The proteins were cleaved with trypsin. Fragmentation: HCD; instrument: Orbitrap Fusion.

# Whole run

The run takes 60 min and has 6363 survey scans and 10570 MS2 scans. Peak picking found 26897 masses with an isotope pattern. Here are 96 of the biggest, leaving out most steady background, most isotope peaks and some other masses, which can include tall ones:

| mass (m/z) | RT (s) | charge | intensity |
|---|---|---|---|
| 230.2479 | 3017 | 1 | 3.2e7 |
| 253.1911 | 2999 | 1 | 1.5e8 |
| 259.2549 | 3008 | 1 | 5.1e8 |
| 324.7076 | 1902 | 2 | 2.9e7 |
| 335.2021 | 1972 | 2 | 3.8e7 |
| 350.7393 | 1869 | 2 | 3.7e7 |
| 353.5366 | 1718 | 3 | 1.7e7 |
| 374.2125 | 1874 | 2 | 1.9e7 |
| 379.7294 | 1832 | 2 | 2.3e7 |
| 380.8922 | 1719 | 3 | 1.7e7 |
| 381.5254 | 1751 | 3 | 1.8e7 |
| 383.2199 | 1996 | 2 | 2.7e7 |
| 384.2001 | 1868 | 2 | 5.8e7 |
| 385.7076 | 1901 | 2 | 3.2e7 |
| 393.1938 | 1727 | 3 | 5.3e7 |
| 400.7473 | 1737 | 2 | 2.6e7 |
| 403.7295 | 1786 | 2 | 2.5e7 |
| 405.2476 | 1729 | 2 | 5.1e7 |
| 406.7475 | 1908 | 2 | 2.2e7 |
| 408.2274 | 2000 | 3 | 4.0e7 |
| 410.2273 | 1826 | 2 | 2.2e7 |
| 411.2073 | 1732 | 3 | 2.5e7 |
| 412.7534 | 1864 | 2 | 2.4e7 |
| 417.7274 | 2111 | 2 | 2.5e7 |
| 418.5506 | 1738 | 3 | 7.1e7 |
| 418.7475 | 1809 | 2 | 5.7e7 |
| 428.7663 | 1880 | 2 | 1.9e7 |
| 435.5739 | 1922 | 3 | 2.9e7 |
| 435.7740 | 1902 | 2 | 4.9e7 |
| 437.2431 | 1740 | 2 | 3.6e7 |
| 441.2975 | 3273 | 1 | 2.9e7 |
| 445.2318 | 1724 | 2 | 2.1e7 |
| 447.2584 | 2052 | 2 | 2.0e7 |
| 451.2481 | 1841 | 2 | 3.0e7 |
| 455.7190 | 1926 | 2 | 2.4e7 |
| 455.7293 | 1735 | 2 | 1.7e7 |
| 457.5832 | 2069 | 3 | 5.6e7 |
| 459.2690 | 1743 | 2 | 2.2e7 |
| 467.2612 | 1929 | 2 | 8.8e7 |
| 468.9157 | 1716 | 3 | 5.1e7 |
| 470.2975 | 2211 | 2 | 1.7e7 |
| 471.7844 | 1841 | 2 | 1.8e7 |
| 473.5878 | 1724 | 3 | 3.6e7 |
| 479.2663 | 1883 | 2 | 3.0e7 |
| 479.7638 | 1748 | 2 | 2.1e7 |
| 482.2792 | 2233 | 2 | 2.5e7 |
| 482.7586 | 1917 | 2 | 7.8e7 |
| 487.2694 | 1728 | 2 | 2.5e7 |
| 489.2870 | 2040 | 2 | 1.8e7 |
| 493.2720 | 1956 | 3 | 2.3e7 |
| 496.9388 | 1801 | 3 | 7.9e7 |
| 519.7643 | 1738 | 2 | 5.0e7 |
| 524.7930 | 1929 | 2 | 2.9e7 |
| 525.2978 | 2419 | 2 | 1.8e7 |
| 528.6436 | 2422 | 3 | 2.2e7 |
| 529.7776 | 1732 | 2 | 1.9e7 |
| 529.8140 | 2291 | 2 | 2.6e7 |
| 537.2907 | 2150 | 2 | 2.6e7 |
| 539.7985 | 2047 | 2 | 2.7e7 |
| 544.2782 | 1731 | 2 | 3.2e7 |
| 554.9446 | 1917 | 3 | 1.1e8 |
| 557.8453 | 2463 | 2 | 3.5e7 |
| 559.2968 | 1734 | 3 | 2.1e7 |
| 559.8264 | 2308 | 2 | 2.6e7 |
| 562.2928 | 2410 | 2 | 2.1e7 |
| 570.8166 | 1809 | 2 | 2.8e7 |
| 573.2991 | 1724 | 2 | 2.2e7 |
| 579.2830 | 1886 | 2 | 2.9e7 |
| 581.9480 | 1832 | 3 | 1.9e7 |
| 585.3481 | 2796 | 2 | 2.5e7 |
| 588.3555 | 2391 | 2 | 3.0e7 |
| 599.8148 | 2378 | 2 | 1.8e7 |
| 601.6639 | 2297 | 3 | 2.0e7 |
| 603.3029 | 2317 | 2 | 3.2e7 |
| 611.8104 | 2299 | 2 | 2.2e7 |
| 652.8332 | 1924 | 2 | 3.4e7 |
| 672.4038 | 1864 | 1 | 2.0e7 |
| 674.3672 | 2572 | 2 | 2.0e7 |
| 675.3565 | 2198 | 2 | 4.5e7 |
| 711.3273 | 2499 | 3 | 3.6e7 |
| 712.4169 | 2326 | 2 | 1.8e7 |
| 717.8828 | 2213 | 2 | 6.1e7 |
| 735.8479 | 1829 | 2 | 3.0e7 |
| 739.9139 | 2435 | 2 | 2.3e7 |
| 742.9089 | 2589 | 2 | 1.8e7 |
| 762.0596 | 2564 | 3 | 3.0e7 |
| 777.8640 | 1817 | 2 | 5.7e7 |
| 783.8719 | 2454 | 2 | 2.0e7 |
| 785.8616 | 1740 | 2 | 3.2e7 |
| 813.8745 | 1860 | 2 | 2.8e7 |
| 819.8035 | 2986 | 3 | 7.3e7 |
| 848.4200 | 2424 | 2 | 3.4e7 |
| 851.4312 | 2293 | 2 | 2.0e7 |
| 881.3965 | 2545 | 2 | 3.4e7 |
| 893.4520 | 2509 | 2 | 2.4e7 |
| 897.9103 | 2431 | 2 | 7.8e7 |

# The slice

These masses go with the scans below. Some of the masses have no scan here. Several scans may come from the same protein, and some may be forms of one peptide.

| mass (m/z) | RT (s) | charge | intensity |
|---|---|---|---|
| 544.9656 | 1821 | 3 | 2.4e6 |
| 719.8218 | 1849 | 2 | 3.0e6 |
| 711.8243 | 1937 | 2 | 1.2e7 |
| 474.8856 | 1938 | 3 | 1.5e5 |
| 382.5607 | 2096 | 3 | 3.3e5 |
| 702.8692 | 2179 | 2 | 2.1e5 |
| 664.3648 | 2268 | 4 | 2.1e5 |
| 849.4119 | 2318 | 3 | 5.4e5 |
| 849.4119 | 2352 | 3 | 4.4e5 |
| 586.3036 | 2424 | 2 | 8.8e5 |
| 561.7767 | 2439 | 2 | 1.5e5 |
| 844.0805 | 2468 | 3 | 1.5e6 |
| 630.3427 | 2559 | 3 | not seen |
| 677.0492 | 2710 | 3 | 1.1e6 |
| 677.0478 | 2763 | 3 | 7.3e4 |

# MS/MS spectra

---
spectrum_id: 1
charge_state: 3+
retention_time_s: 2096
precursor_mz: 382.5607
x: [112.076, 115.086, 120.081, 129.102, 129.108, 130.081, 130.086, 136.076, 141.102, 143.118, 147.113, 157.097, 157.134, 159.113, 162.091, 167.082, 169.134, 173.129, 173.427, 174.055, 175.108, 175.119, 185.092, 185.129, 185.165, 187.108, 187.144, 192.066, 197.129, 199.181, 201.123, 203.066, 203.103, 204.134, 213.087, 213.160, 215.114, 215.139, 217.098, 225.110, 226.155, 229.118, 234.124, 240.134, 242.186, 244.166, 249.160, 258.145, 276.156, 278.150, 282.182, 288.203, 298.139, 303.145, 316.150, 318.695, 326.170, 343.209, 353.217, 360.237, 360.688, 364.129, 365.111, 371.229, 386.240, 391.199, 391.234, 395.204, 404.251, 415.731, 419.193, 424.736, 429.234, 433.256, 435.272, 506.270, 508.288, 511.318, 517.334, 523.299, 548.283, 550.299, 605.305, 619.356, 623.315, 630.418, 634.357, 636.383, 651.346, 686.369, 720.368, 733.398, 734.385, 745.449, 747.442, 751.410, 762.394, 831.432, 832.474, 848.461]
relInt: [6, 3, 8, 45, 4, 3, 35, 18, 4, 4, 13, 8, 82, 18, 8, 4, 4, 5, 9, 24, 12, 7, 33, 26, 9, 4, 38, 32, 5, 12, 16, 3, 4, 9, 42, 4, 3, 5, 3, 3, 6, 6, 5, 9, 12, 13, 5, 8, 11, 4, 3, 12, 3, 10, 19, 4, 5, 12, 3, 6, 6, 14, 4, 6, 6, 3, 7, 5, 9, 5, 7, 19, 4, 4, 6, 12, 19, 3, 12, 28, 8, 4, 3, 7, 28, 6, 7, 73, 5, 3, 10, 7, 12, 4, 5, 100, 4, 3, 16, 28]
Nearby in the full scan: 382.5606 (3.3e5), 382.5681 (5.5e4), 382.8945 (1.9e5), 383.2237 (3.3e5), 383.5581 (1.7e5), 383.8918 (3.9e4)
Annotated peaks:
147.113  y1 +K
204.134  y2 +G
360.237  y3 +R
523.299  y4 +Y
636.383  y5 +L
318.695  y5(2+)
751.410  y6 +D
848.461  y7 +P
424.736  y7(2+)
185.129  b2 +AL
129.102  y1-H2O
130.086  y1-NH3
187.108  y2-NH3
343.209  y3-NH3
506.270  y4-NH3
619.356  y5-NH3
733.398  y6-H2O
734.385  y6-NH3
831.432  y7-NH3
415.731  y7-H2O(2+)
157.134  a2
185.092  internal PD-CO
201.123  internal DL-CO
213.087  internal PD
229.118  internal DL
326.170  internal IPD
433.256  internal LYR
548.283  internal DLYR
136.076  Y immonium
Sequence: ALIPDLYRGK
Conf.: near certain, 99%

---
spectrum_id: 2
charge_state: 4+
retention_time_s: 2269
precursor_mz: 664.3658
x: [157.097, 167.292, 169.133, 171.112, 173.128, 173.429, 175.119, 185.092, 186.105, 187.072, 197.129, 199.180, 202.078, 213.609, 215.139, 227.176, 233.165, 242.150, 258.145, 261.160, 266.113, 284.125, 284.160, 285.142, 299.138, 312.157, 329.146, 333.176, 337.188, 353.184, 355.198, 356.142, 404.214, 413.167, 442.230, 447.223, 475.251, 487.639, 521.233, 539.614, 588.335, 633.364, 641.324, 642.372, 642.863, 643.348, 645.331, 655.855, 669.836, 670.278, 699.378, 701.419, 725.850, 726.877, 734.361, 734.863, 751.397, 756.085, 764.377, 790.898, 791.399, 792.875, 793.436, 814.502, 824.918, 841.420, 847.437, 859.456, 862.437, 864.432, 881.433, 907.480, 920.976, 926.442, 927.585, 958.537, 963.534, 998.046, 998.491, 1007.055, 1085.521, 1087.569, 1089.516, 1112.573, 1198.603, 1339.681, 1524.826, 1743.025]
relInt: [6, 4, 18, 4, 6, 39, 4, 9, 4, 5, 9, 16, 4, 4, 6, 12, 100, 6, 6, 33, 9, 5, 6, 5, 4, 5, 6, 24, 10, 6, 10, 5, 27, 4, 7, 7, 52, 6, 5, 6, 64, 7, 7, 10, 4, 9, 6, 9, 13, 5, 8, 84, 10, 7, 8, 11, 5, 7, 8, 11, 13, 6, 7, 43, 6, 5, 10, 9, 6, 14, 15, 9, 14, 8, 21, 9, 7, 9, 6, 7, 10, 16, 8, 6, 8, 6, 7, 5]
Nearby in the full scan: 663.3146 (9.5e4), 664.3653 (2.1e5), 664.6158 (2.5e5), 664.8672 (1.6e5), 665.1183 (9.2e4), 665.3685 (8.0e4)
Annotated peaks:
333.176  y3 +GEK
404.214  y4 +A
475.251  y5 +A
588.335  y6 +L
701.419  y7 +I
814.502  y8 +I
927.585  y9 +L
1524.826  y15
261.160  b2 +FL
447.223  b4 +EG
643.348  b6 +PV
864.432  b17(2+)
920.976  b18(2+) +L
258.145  y2-H2O
998.046  y20-NH3(2+)
791.399  b16-H2O(2+)
233.165  a2
169.133  internal PV-CO
187.072  internal EG
197.129  internal PV
199.180  internal LI-CO
227.176  internal LI
242.150  internal QL
266.113  internal EGP-H2O
284.125  internal EGP
284.160  internal PVS
329.146  internal AAGE
413.167  internal PAED
Sequence: FLEGPVSGSKKPAEDGQLIILAAGEK
Conf.: very likely, 90%

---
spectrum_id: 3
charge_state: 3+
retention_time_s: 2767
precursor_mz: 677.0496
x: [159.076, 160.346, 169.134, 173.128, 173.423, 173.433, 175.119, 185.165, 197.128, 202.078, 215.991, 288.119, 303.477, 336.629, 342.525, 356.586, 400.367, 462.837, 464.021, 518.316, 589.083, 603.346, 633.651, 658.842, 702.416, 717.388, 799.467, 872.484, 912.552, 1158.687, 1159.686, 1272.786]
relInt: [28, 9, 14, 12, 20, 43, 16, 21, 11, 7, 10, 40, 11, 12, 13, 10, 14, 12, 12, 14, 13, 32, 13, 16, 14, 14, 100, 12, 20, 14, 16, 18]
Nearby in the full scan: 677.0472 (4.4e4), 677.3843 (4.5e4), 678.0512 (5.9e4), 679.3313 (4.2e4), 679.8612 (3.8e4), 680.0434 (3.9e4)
Annotated peaks:
175.119  y1 +R
603.346  y5
702.416  y6 +V
799.467  y7 +P
912.552  y8 +L
1158.687  y10 +FV
159.076  b2 +TG
288.119  b3 +E
169.134  internal PV-CO
197.128  internal PV
1159.686  y10 isotope
Sequence: TGEIGDGKIFVLPVSDIIR
Conf.: very likely, 90%

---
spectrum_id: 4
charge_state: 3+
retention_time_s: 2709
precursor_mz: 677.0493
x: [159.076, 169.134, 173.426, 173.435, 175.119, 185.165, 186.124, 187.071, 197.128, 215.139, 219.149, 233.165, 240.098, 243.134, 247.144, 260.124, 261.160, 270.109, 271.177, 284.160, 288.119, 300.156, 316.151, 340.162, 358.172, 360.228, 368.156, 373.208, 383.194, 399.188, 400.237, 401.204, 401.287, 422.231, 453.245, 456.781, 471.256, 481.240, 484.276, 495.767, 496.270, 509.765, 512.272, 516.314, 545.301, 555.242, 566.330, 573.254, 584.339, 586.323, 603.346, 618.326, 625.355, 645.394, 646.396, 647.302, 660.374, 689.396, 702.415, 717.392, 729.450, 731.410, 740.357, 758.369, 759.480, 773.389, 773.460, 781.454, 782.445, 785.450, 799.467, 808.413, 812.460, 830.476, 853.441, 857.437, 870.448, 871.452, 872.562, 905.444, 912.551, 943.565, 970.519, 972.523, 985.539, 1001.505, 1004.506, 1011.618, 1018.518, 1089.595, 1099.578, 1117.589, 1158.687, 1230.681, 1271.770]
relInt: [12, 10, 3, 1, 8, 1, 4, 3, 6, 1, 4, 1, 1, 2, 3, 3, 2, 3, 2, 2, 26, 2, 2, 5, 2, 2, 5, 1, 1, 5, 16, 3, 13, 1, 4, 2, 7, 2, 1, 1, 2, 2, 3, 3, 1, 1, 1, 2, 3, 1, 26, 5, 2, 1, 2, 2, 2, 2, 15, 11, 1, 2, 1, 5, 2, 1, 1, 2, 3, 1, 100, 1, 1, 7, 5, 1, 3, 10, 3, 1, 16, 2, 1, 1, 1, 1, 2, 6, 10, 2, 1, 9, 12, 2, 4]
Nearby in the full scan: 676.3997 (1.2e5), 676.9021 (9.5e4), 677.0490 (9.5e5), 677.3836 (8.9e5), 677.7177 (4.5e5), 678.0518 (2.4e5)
Same precursor as scan 3. Recurring here: that scan's b2, b3, y1, y5, y6, y7, y8 and y10.
Annotated peaks:
175.119  y1 +R
401.287  y3 +II
516.314  y4 +D
603.346  y5 +S
702.415  y6 +V
799.467  y7 +P
400.237  y7(2+)
912.551  y8 +L
456.781  y8(2+)
1011.618  y9 +V
1158.687  y10 +F
1271.770  y11 +I
159.076  b2 +TG
288.119  b3 +E
401.204  b4 +I
573.254  b6 +GD
758.369  b8 +GK
871.452  b9 +I
1018.518  b10 +F
509.765  b10(2+)
1117.589  b11 +V
1230.681  b12 +L
271.177  y2-NH3
586.323  y5-NH3
781.454  y7-H2O
782.445  y7-NH3
270.109  b3-H2O
383.194  b4-H2O
555.242  b6-H2O
740.357  b8-H2O
853.441  b9-H2O
1099.578  b11-H2O
260.124  a3
373.208  a4
1089.595  a11
169.134  internal PV-CO
186.124  internal GK
187.071  internal GE
197.128  internal PV
215.139  internal EI-CO
219.149  internal FV-CO
233.165  internal IF-CO
243.134  internal EI
247.144  internal FV
261.160  internal IF
284.160  internal PVS
300.156  internal GEI
316.151  internal SDI
358.172  internal GDGK
360.228  internal IFV
399.188  internal PVSD
512.272  internal PVSDI
625.355  internal PVSDII
Sequence: TGEIGDGKIFVLPVSDIIR
Conf.: near certain, 99%

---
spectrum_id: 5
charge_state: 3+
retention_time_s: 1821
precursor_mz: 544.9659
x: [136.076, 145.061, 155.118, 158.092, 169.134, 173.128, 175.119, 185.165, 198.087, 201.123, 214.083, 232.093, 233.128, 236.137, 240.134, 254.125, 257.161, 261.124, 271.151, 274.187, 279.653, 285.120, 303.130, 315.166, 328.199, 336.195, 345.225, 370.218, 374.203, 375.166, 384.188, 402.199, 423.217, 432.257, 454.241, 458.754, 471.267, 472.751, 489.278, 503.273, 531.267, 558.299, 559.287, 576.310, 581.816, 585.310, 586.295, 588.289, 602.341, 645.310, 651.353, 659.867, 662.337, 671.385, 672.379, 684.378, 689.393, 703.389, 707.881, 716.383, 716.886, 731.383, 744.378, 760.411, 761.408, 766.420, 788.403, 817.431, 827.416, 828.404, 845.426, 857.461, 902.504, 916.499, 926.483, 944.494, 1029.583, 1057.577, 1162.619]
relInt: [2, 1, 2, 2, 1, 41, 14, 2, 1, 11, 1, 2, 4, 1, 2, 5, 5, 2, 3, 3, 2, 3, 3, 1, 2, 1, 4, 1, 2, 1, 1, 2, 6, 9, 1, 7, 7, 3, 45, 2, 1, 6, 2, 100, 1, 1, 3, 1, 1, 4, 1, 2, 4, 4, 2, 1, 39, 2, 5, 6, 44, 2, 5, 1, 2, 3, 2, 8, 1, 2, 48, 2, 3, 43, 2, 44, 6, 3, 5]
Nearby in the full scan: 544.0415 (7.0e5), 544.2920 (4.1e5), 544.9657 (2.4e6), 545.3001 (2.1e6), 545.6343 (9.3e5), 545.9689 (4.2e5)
Annotated peaks:
175.119  y1 +R
274.187  y2 +V
345.225  y3 +A
432.257  y4 +S
489.278  y5 +G
576.310  y6 +S
689.393  y7 +L
902.504  y10 +GGV
1162.619  y12 +PY
581.816  y12(2+)
659.867  y13(2+) +R
716.886  y14(2+) +N
766.420  y15(2+) +V
201.123  b2 +TV
315.166  b3 +N
471.267  b4 +R
236.137  b4(2+)
731.383  b6 +PY
788.403  b7 +G
845.426  b8 +G
423.217  b8(2+)
944.494  b9 +V
472.751  b9(2+)
1057.577  b10 +L
158.092  y1-NH3
257.161  y2-NH3
328.199  y3-NH3
558.299  y6-H2O
559.287  y6-NH3
279.653  y6-H2O(2+)
671.385  y7-H2O
336.195  y7-H2O(2+)
651.353  y13-NH3(2+)
707.881  y14-H2O(2+)
454.241  b4-NH3
827.416  b8-H2O
828.404  b8-NH3
926.483  b9-H2O
173.128  a2
703.389  a6
760.411  a7
817.431  a8
916.499  a9
1029.583  a10
145.061  internal SG
214.083  internal SGS-H2O
232.093  internal SGS
233.128  internal PY-CO
261.124  internal PY
271.151  internal NR
303.130  internal SGSA
370.218  internal VNR
375.166  internal PYGG
531.267  internal NRPY
136.076  Y immonium
Sequence: TVNRPYGGVLSGSAVR
Conf.: near certain, 99%

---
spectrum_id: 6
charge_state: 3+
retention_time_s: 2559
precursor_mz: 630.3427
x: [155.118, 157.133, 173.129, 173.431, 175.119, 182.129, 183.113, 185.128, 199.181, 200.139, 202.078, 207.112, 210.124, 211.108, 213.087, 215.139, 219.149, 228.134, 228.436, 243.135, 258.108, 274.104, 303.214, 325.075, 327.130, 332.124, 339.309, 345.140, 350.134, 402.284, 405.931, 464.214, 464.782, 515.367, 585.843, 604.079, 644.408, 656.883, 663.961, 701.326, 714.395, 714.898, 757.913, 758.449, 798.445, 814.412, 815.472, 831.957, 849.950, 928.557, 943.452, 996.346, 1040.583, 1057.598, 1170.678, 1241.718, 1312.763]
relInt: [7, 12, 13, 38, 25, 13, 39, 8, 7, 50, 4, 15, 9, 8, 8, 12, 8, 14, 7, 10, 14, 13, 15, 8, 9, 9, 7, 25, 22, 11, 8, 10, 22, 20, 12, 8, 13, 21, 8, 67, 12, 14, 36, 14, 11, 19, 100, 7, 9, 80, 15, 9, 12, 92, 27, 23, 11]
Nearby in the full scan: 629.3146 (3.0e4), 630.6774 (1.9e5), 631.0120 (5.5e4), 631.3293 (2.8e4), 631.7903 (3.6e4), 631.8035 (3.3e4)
Annotated peaks:
175.119  y1 +R
303.214  y2 +K
402.284  y3 +V
515.367  y4 +L
644.408  y5 +E
758.449  y6 +N
815.472  y7 +G
928.557  y8 +L
464.782  y8(2+)
1057.598  y9 +E
1170.678  y10 +I
585.843  y10(2+)
1241.718  y11 +A
1312.763  y12 +A
656.883  y12(2+)
714.395  y13(2+) +D
757.913  y14(2+) +S
228.134  b2 +QV
798.445  y7-NH3
1040.583  y9-NH3
210.124  b2-H2O
211.108  b2-NH3
701.326  b7-H2O
814.412  b8-H2O
943.452  b9-H2O
200.139  a2
157.133  internal AI-CO
185.128  internal AI
215.139  internal IE-CO
243.135  internal IE
258.108  internal DAA
274.104  internal SDA
332.124  internal FSD-H2O
345.140  internal SDAA
350.134  internal FSD
714.898  y13(2+) isotope
Sequence: QVFSDAAIELGNELVKR
Conf.: near certain, 99%

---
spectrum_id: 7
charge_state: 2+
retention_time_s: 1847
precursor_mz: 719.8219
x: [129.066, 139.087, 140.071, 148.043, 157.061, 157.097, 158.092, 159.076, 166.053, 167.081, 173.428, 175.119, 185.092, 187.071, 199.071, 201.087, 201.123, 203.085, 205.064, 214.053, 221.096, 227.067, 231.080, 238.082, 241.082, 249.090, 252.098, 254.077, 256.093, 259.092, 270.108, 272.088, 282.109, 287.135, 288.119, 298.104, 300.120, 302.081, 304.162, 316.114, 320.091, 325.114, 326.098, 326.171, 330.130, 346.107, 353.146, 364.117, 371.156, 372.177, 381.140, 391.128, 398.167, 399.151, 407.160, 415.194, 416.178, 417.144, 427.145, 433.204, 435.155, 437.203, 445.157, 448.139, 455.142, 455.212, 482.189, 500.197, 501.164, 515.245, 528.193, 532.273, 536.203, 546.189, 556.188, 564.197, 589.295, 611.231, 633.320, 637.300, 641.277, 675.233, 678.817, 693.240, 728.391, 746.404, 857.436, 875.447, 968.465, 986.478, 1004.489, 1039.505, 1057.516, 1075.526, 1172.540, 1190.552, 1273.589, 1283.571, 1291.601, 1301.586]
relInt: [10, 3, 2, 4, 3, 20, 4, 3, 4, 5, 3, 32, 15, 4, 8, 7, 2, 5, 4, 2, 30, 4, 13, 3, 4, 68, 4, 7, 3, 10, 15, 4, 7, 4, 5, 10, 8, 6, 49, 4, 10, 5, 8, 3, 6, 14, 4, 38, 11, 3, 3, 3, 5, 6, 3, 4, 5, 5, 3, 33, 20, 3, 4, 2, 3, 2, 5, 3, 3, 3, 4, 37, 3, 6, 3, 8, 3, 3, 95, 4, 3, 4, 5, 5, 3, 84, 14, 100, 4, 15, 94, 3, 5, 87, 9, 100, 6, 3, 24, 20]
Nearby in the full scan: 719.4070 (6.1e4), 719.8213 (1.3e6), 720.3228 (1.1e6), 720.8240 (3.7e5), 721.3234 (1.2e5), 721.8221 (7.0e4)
Annotated peaks:
175.119  y1 +R
304.162  y2 +E
433.204  y3 +E
532.273  y4 +V
633.320  y5 +T
746.404  y6 +L
875.447  y7 +E
1004.489  y8 +E
1075.526  y9 +A
1190.552  y10 +D
1291.601  y11 +T
249.090  b2 +M(+15.99)T
364.117  b3 +D
435.155  b4 +A
564.197  b5 +E
693.240  b6 +E
158.092  y1-NH3
287.135  y2-NH3
415.194  y3-H2O
416.178  y3-NH3
515.245  y4-NH3
728.391  y6-H2O
857.436  y7-H2O
986.478  y8-H2O
1057.516  y9-H2O
1172.540  y10-H2O
1273.589  y11-H2O
637.300  y11-H2O(2+)
185.092  b2-CH4SO
231.080  b2-H2O
300.120  b3-CH4SO
346.107  b3-H2O
371.156  b4-CH4SO
417.144  b4-H2O
500.197  b5-CH4SO
546.189  b5-H2O
675.233  b6-H2O
221.096  a2
407.160  a4
536.203  a5
159.076  internal DA-CO
187.071  internal DA
201.087  internal AE
201.123  internal TV
241.082  internal EE-H2O
259.092  internal EE
270.108  internal TDA-H2O
288.119  internal TDA
298.104  internal DAE-H2O
316.114  internal DAE
330.130  internal AEE
372.177  internal EEL
445.157  internal DAEE
Sequence: M(+15.99)TDAEELTVEER
Conf.: near certain, 99%

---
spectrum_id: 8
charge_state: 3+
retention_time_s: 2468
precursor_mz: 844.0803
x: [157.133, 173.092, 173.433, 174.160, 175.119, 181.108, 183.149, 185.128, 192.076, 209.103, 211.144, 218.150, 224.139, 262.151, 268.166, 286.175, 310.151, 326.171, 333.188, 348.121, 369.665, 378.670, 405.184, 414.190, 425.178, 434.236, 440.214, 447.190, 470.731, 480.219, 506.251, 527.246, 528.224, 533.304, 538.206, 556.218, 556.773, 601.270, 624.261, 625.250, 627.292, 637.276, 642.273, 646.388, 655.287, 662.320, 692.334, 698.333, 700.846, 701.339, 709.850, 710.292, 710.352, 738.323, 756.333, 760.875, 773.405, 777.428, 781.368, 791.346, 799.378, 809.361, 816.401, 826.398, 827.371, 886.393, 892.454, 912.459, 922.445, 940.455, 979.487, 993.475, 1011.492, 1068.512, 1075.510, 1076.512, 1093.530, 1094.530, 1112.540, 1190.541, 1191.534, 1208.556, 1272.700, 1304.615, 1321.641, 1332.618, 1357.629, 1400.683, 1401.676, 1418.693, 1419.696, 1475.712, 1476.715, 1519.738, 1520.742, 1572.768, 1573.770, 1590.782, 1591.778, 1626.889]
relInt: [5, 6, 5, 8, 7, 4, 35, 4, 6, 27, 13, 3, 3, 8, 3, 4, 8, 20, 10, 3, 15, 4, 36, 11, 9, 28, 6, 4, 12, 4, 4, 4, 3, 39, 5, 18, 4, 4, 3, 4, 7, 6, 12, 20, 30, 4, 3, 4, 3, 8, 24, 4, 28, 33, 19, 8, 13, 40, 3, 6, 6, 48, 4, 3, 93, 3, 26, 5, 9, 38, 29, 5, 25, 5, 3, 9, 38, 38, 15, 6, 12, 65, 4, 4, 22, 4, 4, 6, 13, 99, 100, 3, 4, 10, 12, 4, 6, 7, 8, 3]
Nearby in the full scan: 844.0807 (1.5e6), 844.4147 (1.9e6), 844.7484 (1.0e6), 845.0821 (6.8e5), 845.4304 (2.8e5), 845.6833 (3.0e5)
Annotated peaks:
175.119  y1 +R
262.151  y2 +S
333.188  y3 +A
434.236  y4 +T
533.304  y5 +V
646.388  y6 +I
777.428  y7 +M
892.454  y8 +D
979.487  y9 +S
1093.530  y10 +N
1208.556  y11 +D
1321.641  y12 +I
1418.693  y13 +P
709.850  y13(2+)
1519.738  y14 +T
1590.782  y15 +A
209.103  b2 +AH
310.151  b3 +T
425.178  b4 +D
556.218  b5 +M
655.287  b6 +V
756.333  b7 +T
378.670  b7(2+)
827.371  b8 +A
414.190  b8(2+)
940.455  b9 +I
470.731  b9(2+)
1011.492  b10 +A
506.251  b10(2+)
1112.540  b11 +T
556.773  b11(2+)
1075.510  y10-H2O
1076.512  y10-NH3
1190.541  y11-H2O
1191.534  y11-NH3
1304.615  y12-NH3
1400.683  y13-H2O
1401.676  y13-NH3
700.846  y13-H2O(2+)
701.339  y13-NH3(2+)
1572.768  y15-H2O
538.206  b5-H2O
637.276  b6-H2O
738.323  b7-H2O
369.665  b7-H2O(2+)
809.361  b8-H2O
405.184  b8-H2O(2+)
922.445  b9-H2O
993.475  b10-H2O
1094.530  b11-H2O
1419.696  b14-H2O
710.352  b14-H2O(2+)
181.108  a2
528.224  a5
627.292  a6
799.378  a8
912.459  a9
157.133  internal AI-CO
173.092  internal TA
183.149  internal PI-CO
185.128  internal AI
211.144  internal PI
268.166  internal TAI-H2O
286.175  internal TAI
326.171  internal PID
348.121  internal TDM
440.214  internal PIDN
447.190  internal TDMV
527.246  internal PIDNS
642.273  internal PIDNSD
1520.742  y14 isotope
1573.770  y15-H2O isotope
1591.778  y15 isotope
Sequence: AHTDMVTAIATPIDNSDMIVTASR
Conf.: near certain, 99%

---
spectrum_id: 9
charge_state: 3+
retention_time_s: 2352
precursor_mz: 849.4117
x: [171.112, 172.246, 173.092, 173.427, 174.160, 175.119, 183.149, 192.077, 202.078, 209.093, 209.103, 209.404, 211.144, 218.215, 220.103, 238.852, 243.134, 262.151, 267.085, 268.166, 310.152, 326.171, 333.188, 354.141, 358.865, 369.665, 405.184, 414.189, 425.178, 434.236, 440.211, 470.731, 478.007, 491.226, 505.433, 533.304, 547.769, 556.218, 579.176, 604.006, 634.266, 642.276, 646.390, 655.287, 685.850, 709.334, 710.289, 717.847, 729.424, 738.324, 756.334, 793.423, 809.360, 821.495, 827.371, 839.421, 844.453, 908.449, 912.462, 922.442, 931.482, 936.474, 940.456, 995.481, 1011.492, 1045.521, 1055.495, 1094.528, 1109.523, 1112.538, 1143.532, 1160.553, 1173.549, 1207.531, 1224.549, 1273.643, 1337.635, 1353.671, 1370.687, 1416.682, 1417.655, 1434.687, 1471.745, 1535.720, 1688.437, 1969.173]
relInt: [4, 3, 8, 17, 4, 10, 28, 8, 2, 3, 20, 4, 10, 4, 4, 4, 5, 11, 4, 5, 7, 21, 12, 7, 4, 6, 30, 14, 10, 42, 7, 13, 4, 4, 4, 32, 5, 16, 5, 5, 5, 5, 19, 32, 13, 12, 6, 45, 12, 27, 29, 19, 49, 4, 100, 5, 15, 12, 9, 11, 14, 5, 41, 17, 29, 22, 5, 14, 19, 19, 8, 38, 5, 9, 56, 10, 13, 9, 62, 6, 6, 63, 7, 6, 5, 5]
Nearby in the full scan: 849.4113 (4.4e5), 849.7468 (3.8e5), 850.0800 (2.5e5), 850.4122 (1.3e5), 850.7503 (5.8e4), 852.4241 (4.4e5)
Compared with scan 8, the neutral mass is about 15.99 Da heavier. Recurring here: scan 8's b10, b11, y1, y2, y3, y4, y5 and y6. Shifted by that mass: scan 8's y7 to 793.423, y8 to 908.449, y9 to 995.481, y10 to 1109.523, y11 to 1224.549.
Annotated peaks:
175.119  y1 +R
262.151  y2 +S
333.188  y3 +A
434.236  y4 +T
533.304  y5 +V
646.390  y6 +I
793.423  y7 +M(+15.99)
908.449  y8 +D
995.481  y9 +S
1109.523  y10 +N
1224.549  y11 +D
1337.635  y12 +I
1434.687  y13 +P
717.847  y13(2+)
209.103  b2 +AH
310.152  b3 +T
425.178  b4 +D
556.218  b5 +M
655.287  b6 +V
756.334  b7 +T
827.371  b8 +A
414.189  b8(2+)
940.456  b9 +I
470.731  b9(2+)
1011.492  b10 +A
1112.538  b11 +T
729.424  y7-CH4SO
844.453  y8-CH4SO
931.482  y9-CH4SO
1045.521  y10-CH4SO
1207.531  y11-NH3
1273.643  y12-CH4SO
1370.687  y13-CH4SO
1416.682  y13-H2O
1417.655  y13-NH3
685.850  y13-CH4SO(2+)
709.334  y13-NH3(2+)
1471.745  y14-CH4SO
1160.553  y22-H2O(2+)
738.324  b7-H2O
369.665  b7-H2O(2+)
809.360  b8-H2O
405.184  b8-H2O(2+)
922.442  b9-H2O
1094.528  b11-H2O
547.769  b11-H2O(2+)
912.462  a9
173.092  internal TA
183.149  internal PI-CO
211.144  internal PI
326.171  internal PID
354.141  internal HTD
440.211  internal PIDN
642.276  internal PIDNSD
Sequence: AHTDMVTAIATPIDNSDM(+15.99)IVTASR
Conf.: near certain, 99%

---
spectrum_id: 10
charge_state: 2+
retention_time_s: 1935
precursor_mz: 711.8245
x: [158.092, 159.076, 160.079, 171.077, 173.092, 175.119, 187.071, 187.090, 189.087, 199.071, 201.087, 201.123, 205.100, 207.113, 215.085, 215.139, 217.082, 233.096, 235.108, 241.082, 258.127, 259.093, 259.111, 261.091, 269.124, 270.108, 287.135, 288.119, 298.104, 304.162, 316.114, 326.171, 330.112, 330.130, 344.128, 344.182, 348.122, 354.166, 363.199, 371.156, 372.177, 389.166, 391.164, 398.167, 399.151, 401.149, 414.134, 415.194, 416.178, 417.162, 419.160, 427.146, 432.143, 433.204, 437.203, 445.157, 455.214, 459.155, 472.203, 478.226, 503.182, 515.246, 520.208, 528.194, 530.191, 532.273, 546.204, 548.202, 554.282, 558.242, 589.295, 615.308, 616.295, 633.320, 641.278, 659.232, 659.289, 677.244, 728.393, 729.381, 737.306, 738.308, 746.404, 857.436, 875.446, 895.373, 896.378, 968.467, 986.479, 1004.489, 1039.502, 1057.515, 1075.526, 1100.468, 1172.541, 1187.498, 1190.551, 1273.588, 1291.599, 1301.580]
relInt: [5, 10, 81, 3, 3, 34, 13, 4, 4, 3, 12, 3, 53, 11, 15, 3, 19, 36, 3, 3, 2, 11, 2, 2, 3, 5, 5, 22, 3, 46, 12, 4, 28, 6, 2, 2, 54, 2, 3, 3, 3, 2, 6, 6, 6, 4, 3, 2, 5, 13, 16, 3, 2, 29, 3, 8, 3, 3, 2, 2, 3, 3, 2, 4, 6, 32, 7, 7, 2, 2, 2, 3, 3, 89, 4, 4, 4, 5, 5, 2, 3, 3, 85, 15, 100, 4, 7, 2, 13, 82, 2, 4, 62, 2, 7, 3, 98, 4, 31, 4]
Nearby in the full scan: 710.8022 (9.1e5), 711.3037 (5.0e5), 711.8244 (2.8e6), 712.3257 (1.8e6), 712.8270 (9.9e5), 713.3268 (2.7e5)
Relative to scan 7, this peptide measures about 15.99 Da lighter. The peaks in common include scan 7's y4, y5, y6, y7, y8, y9, y10 and y11. Shifted by that mass: that scan's b2 to 233.096, b3 to 348.122, b4 to 419.160, b5 to 548.202, b6 to 677.244.
Annotated peaks:
175.119  y1 +R
304.162  y2 +E
433.204  y3 +E
532.273  y4 +V
633.320  y5 +T
746.404  y6 +L
875.446  y7 +E
1004.489  y8 +E
1075.526  y9 +A
1190.551  y10 +D
1291.599  y11 +T
233.096  b2 +MT
348.122  b3 +D
419.160  b4 +A
548.202  b5 +E
677.244  b6 +E
158.092  y1-NH3
287.135  y2-NH3
415.194  y3-H2O
416.178  y3-NH3
515.246  y4-NH3
615.308  y5-H2O
616.295  y5-NH3
728.393  y6-H2O
729.381  y6-NH3
857.436  y7-H2O
986.479  y8-H2O
1057.515  y9-H2O
1172.541  y10-H2O
1273.588  y11-H2O
215.085  b2-H2O
330.112  b3-H2O
401.149  b4-H2O
530.191  b5-H2O
659.232  b6-H2O
205.100  a2
391.164  a4
520.208  a5
159.076  internal DA-CO
173.092  internal AE-CO
187.071  internal DA
189.087  internal TD-CO
199.071  internal TD-H2O
201.087  internal AE
201.123  internal TV
215.139  internal LT
217.082  internal TD
241.082  internal EE-H2O
259.093  internal EE
270.108  internal TDA-H2O
288.119  internal TDA
298.104  internal DAE-H2O
316.114  internal DAE
326.171  internal ELT-H2O
330.130  internal AEE
344.182  internal ELT
354.166  internal EEL-H2O
372.177  internal EEL
417.162  internal TDAE
445.157  internal DAEE
Sequence: MTDAEELTVEER
Conf.: near certain, 99%

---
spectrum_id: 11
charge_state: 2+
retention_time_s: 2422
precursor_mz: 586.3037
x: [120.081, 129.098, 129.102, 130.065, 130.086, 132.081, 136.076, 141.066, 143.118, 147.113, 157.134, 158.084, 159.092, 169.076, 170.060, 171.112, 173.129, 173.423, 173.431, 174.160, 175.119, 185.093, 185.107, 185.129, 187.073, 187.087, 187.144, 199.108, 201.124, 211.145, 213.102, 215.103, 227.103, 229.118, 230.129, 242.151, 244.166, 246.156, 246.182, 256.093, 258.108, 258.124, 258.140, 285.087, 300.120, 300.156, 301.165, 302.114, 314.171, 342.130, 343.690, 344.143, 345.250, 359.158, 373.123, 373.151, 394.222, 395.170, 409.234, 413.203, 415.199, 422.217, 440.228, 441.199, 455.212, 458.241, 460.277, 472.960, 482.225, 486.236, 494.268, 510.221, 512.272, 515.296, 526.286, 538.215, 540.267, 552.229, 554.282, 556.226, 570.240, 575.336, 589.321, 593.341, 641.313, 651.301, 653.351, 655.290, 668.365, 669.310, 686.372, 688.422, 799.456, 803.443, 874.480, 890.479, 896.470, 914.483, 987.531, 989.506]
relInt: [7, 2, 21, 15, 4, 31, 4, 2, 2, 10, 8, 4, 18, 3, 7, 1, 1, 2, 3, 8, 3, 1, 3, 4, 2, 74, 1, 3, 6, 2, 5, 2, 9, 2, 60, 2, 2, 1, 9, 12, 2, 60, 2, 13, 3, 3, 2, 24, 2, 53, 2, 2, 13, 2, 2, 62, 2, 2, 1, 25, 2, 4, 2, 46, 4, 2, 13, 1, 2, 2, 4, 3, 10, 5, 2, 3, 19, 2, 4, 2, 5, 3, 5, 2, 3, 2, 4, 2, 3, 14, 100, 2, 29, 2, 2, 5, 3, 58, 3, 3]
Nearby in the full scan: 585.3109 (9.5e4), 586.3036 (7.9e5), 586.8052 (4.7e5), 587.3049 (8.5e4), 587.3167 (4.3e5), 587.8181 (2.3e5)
Annotated peaks:
147.113  y1 +K
246.182  y2 +V
345.250  y3 +V
460.277  y4 +D
589.321  y5 +E
686.372  y6 +P
343.690  y6(2+)
799.456  y7 +L
914.483  y8 +D
258.124  b2 +AW
373.151  b3 +D
486.236  b4 +L
129.102  y1-H2O
130.086  y1-NH3
668.365  y6-H2O
896.470  y8-H2O
230.129  a2
458.241  a4
199.108  internal PE-CO
201.124  internal DL-CO
211.145  internal LP
215.103  internal DV
227.103  internal PE
229.118  internal DL
302.114  internal WD
314.171  internal DVV
342.130  internal PED
344.143  internal EDV
415.199  internal WDL
441.199  internal PEDV
455.212  internal DLPE
540.267  internal PEDVV
159.092  W immonium
Sequence: AWDLPEDVVK
Conf.: near certain, 99%

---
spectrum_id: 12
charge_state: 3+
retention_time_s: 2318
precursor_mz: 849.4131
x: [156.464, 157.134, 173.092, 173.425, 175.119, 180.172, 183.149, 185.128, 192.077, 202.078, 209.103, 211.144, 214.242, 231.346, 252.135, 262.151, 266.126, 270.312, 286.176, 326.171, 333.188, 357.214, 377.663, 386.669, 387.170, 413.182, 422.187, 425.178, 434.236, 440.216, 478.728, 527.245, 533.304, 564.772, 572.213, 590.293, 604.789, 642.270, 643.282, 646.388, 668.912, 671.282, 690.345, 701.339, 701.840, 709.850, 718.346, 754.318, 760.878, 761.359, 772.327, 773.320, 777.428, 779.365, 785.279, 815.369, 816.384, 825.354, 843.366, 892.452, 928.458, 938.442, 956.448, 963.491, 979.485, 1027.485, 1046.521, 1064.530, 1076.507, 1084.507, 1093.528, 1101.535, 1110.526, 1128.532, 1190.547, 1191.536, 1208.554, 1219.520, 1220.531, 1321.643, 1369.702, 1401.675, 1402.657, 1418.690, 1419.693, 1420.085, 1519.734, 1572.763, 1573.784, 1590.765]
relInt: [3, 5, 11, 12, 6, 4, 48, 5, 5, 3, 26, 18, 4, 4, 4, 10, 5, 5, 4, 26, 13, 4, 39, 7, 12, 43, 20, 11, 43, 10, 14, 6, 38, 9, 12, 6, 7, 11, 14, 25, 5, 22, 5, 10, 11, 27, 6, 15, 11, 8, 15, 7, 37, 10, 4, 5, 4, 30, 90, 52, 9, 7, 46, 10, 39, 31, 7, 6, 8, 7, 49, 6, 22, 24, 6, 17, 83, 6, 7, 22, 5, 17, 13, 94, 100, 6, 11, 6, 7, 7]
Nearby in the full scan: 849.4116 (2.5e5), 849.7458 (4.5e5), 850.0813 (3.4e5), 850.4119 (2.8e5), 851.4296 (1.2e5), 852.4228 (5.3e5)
The same precursor as scan 9. A modification may sit on another residue here, which would move the fragments between the two sites. Recurring here: that scan's b2, b4, y1, y2, y3, y4, y5 and y6.
Annotated peaks:
175.119  y1 +R
262.151  y2 +S
333.188  y3 +A
434.236  y4 +T
533.304  y5 +V
646.388  y6 +I
777.428  y7 +M
892.452  y8 +D
979.485  y9 +S
1093.528  y10 +N
1208.554  y11 +D
1321.643  y12 +I
1418.690  y13 +P
709.850  y13(2+)
1519.734  y14 +T
1590.765  y15 +A
209.103  b2 +AH
425.178  b4 +TD
572.213  b5 +M(+15.99)
671.282  b6 +V
772.327  b7 +T
386.669  b7(2+)
843.366  b8 +A
422.187  b8(2+)
956.448  b9 +I
478.728  b9(2+)
1027.485  b10 +A
1128.532  b11 +T
564.772  b11(2+)
1076.507  y10-NH3
1190.547  y11-H2O
1191.536  y11-NH3
1401.675  y13-NH3
701.339  y13-NH3(2+)
1572.763  y15-H2O
754.318  b7-H2O
377.663  b7-H2O(2+)
779.365  b8-CH4SO
825.354  b8-H2O
413.182  b8-H2O(2+)
938.442  b9-H2O
963.491  b10-CH4SO
1064.530  b11-CH4SO
1110.526  b11-H2O
718.346  b14-H2O(2+)
643.282  a6
815.369  a8
928.458  a9
157.134  internal AI-CO
173.092  internal TA
183.149  internal PI-CO
185.128  internal AI
211.144  internal PI
286.176  internal TAI
326.171  internal PID
357.214  internal TAIA
440.216  internal PIDN
527.245  internal PIDNS
642.270  internal PIDNSD
701.840  y13-NH3(2+) isotope
1419.693  y13 isotope
Sequence: AHTDM(+15.99)VTAIATPIDNSDMIVTASR
Conf.: near certain, 99%

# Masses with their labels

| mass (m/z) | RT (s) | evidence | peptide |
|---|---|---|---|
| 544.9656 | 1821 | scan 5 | TVNRPYGGVLSGSAVR |
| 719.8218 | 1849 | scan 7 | M(+15.99)TDAEELTVEER |
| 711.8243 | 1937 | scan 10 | MTDAEELTVEER |
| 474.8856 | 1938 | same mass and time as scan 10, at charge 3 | MTDAEELTVEER |
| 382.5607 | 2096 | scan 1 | ALIPDLYRGK |
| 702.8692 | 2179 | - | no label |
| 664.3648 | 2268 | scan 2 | FLEGPVSGSKKPAEDGQLIILAAGEK |
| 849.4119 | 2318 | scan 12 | AHTDM(+15.99)VTAIATPIDNSDMIVTASR |
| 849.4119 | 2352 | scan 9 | AHTDMVTAIATPIDNSDM(+15.99)IVTASR |
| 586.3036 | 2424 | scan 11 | AWDLPEDVVK |
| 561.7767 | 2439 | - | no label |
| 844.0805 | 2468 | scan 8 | AHTDMVTAIATPIDNSDMIVTASR |
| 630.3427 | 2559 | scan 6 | QVFSDAAIELGNELVKR |
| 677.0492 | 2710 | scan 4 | TGEIGDGKIFVLPVSDIIR |
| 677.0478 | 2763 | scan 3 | TGEIGDGKIFVLPVSDIIR |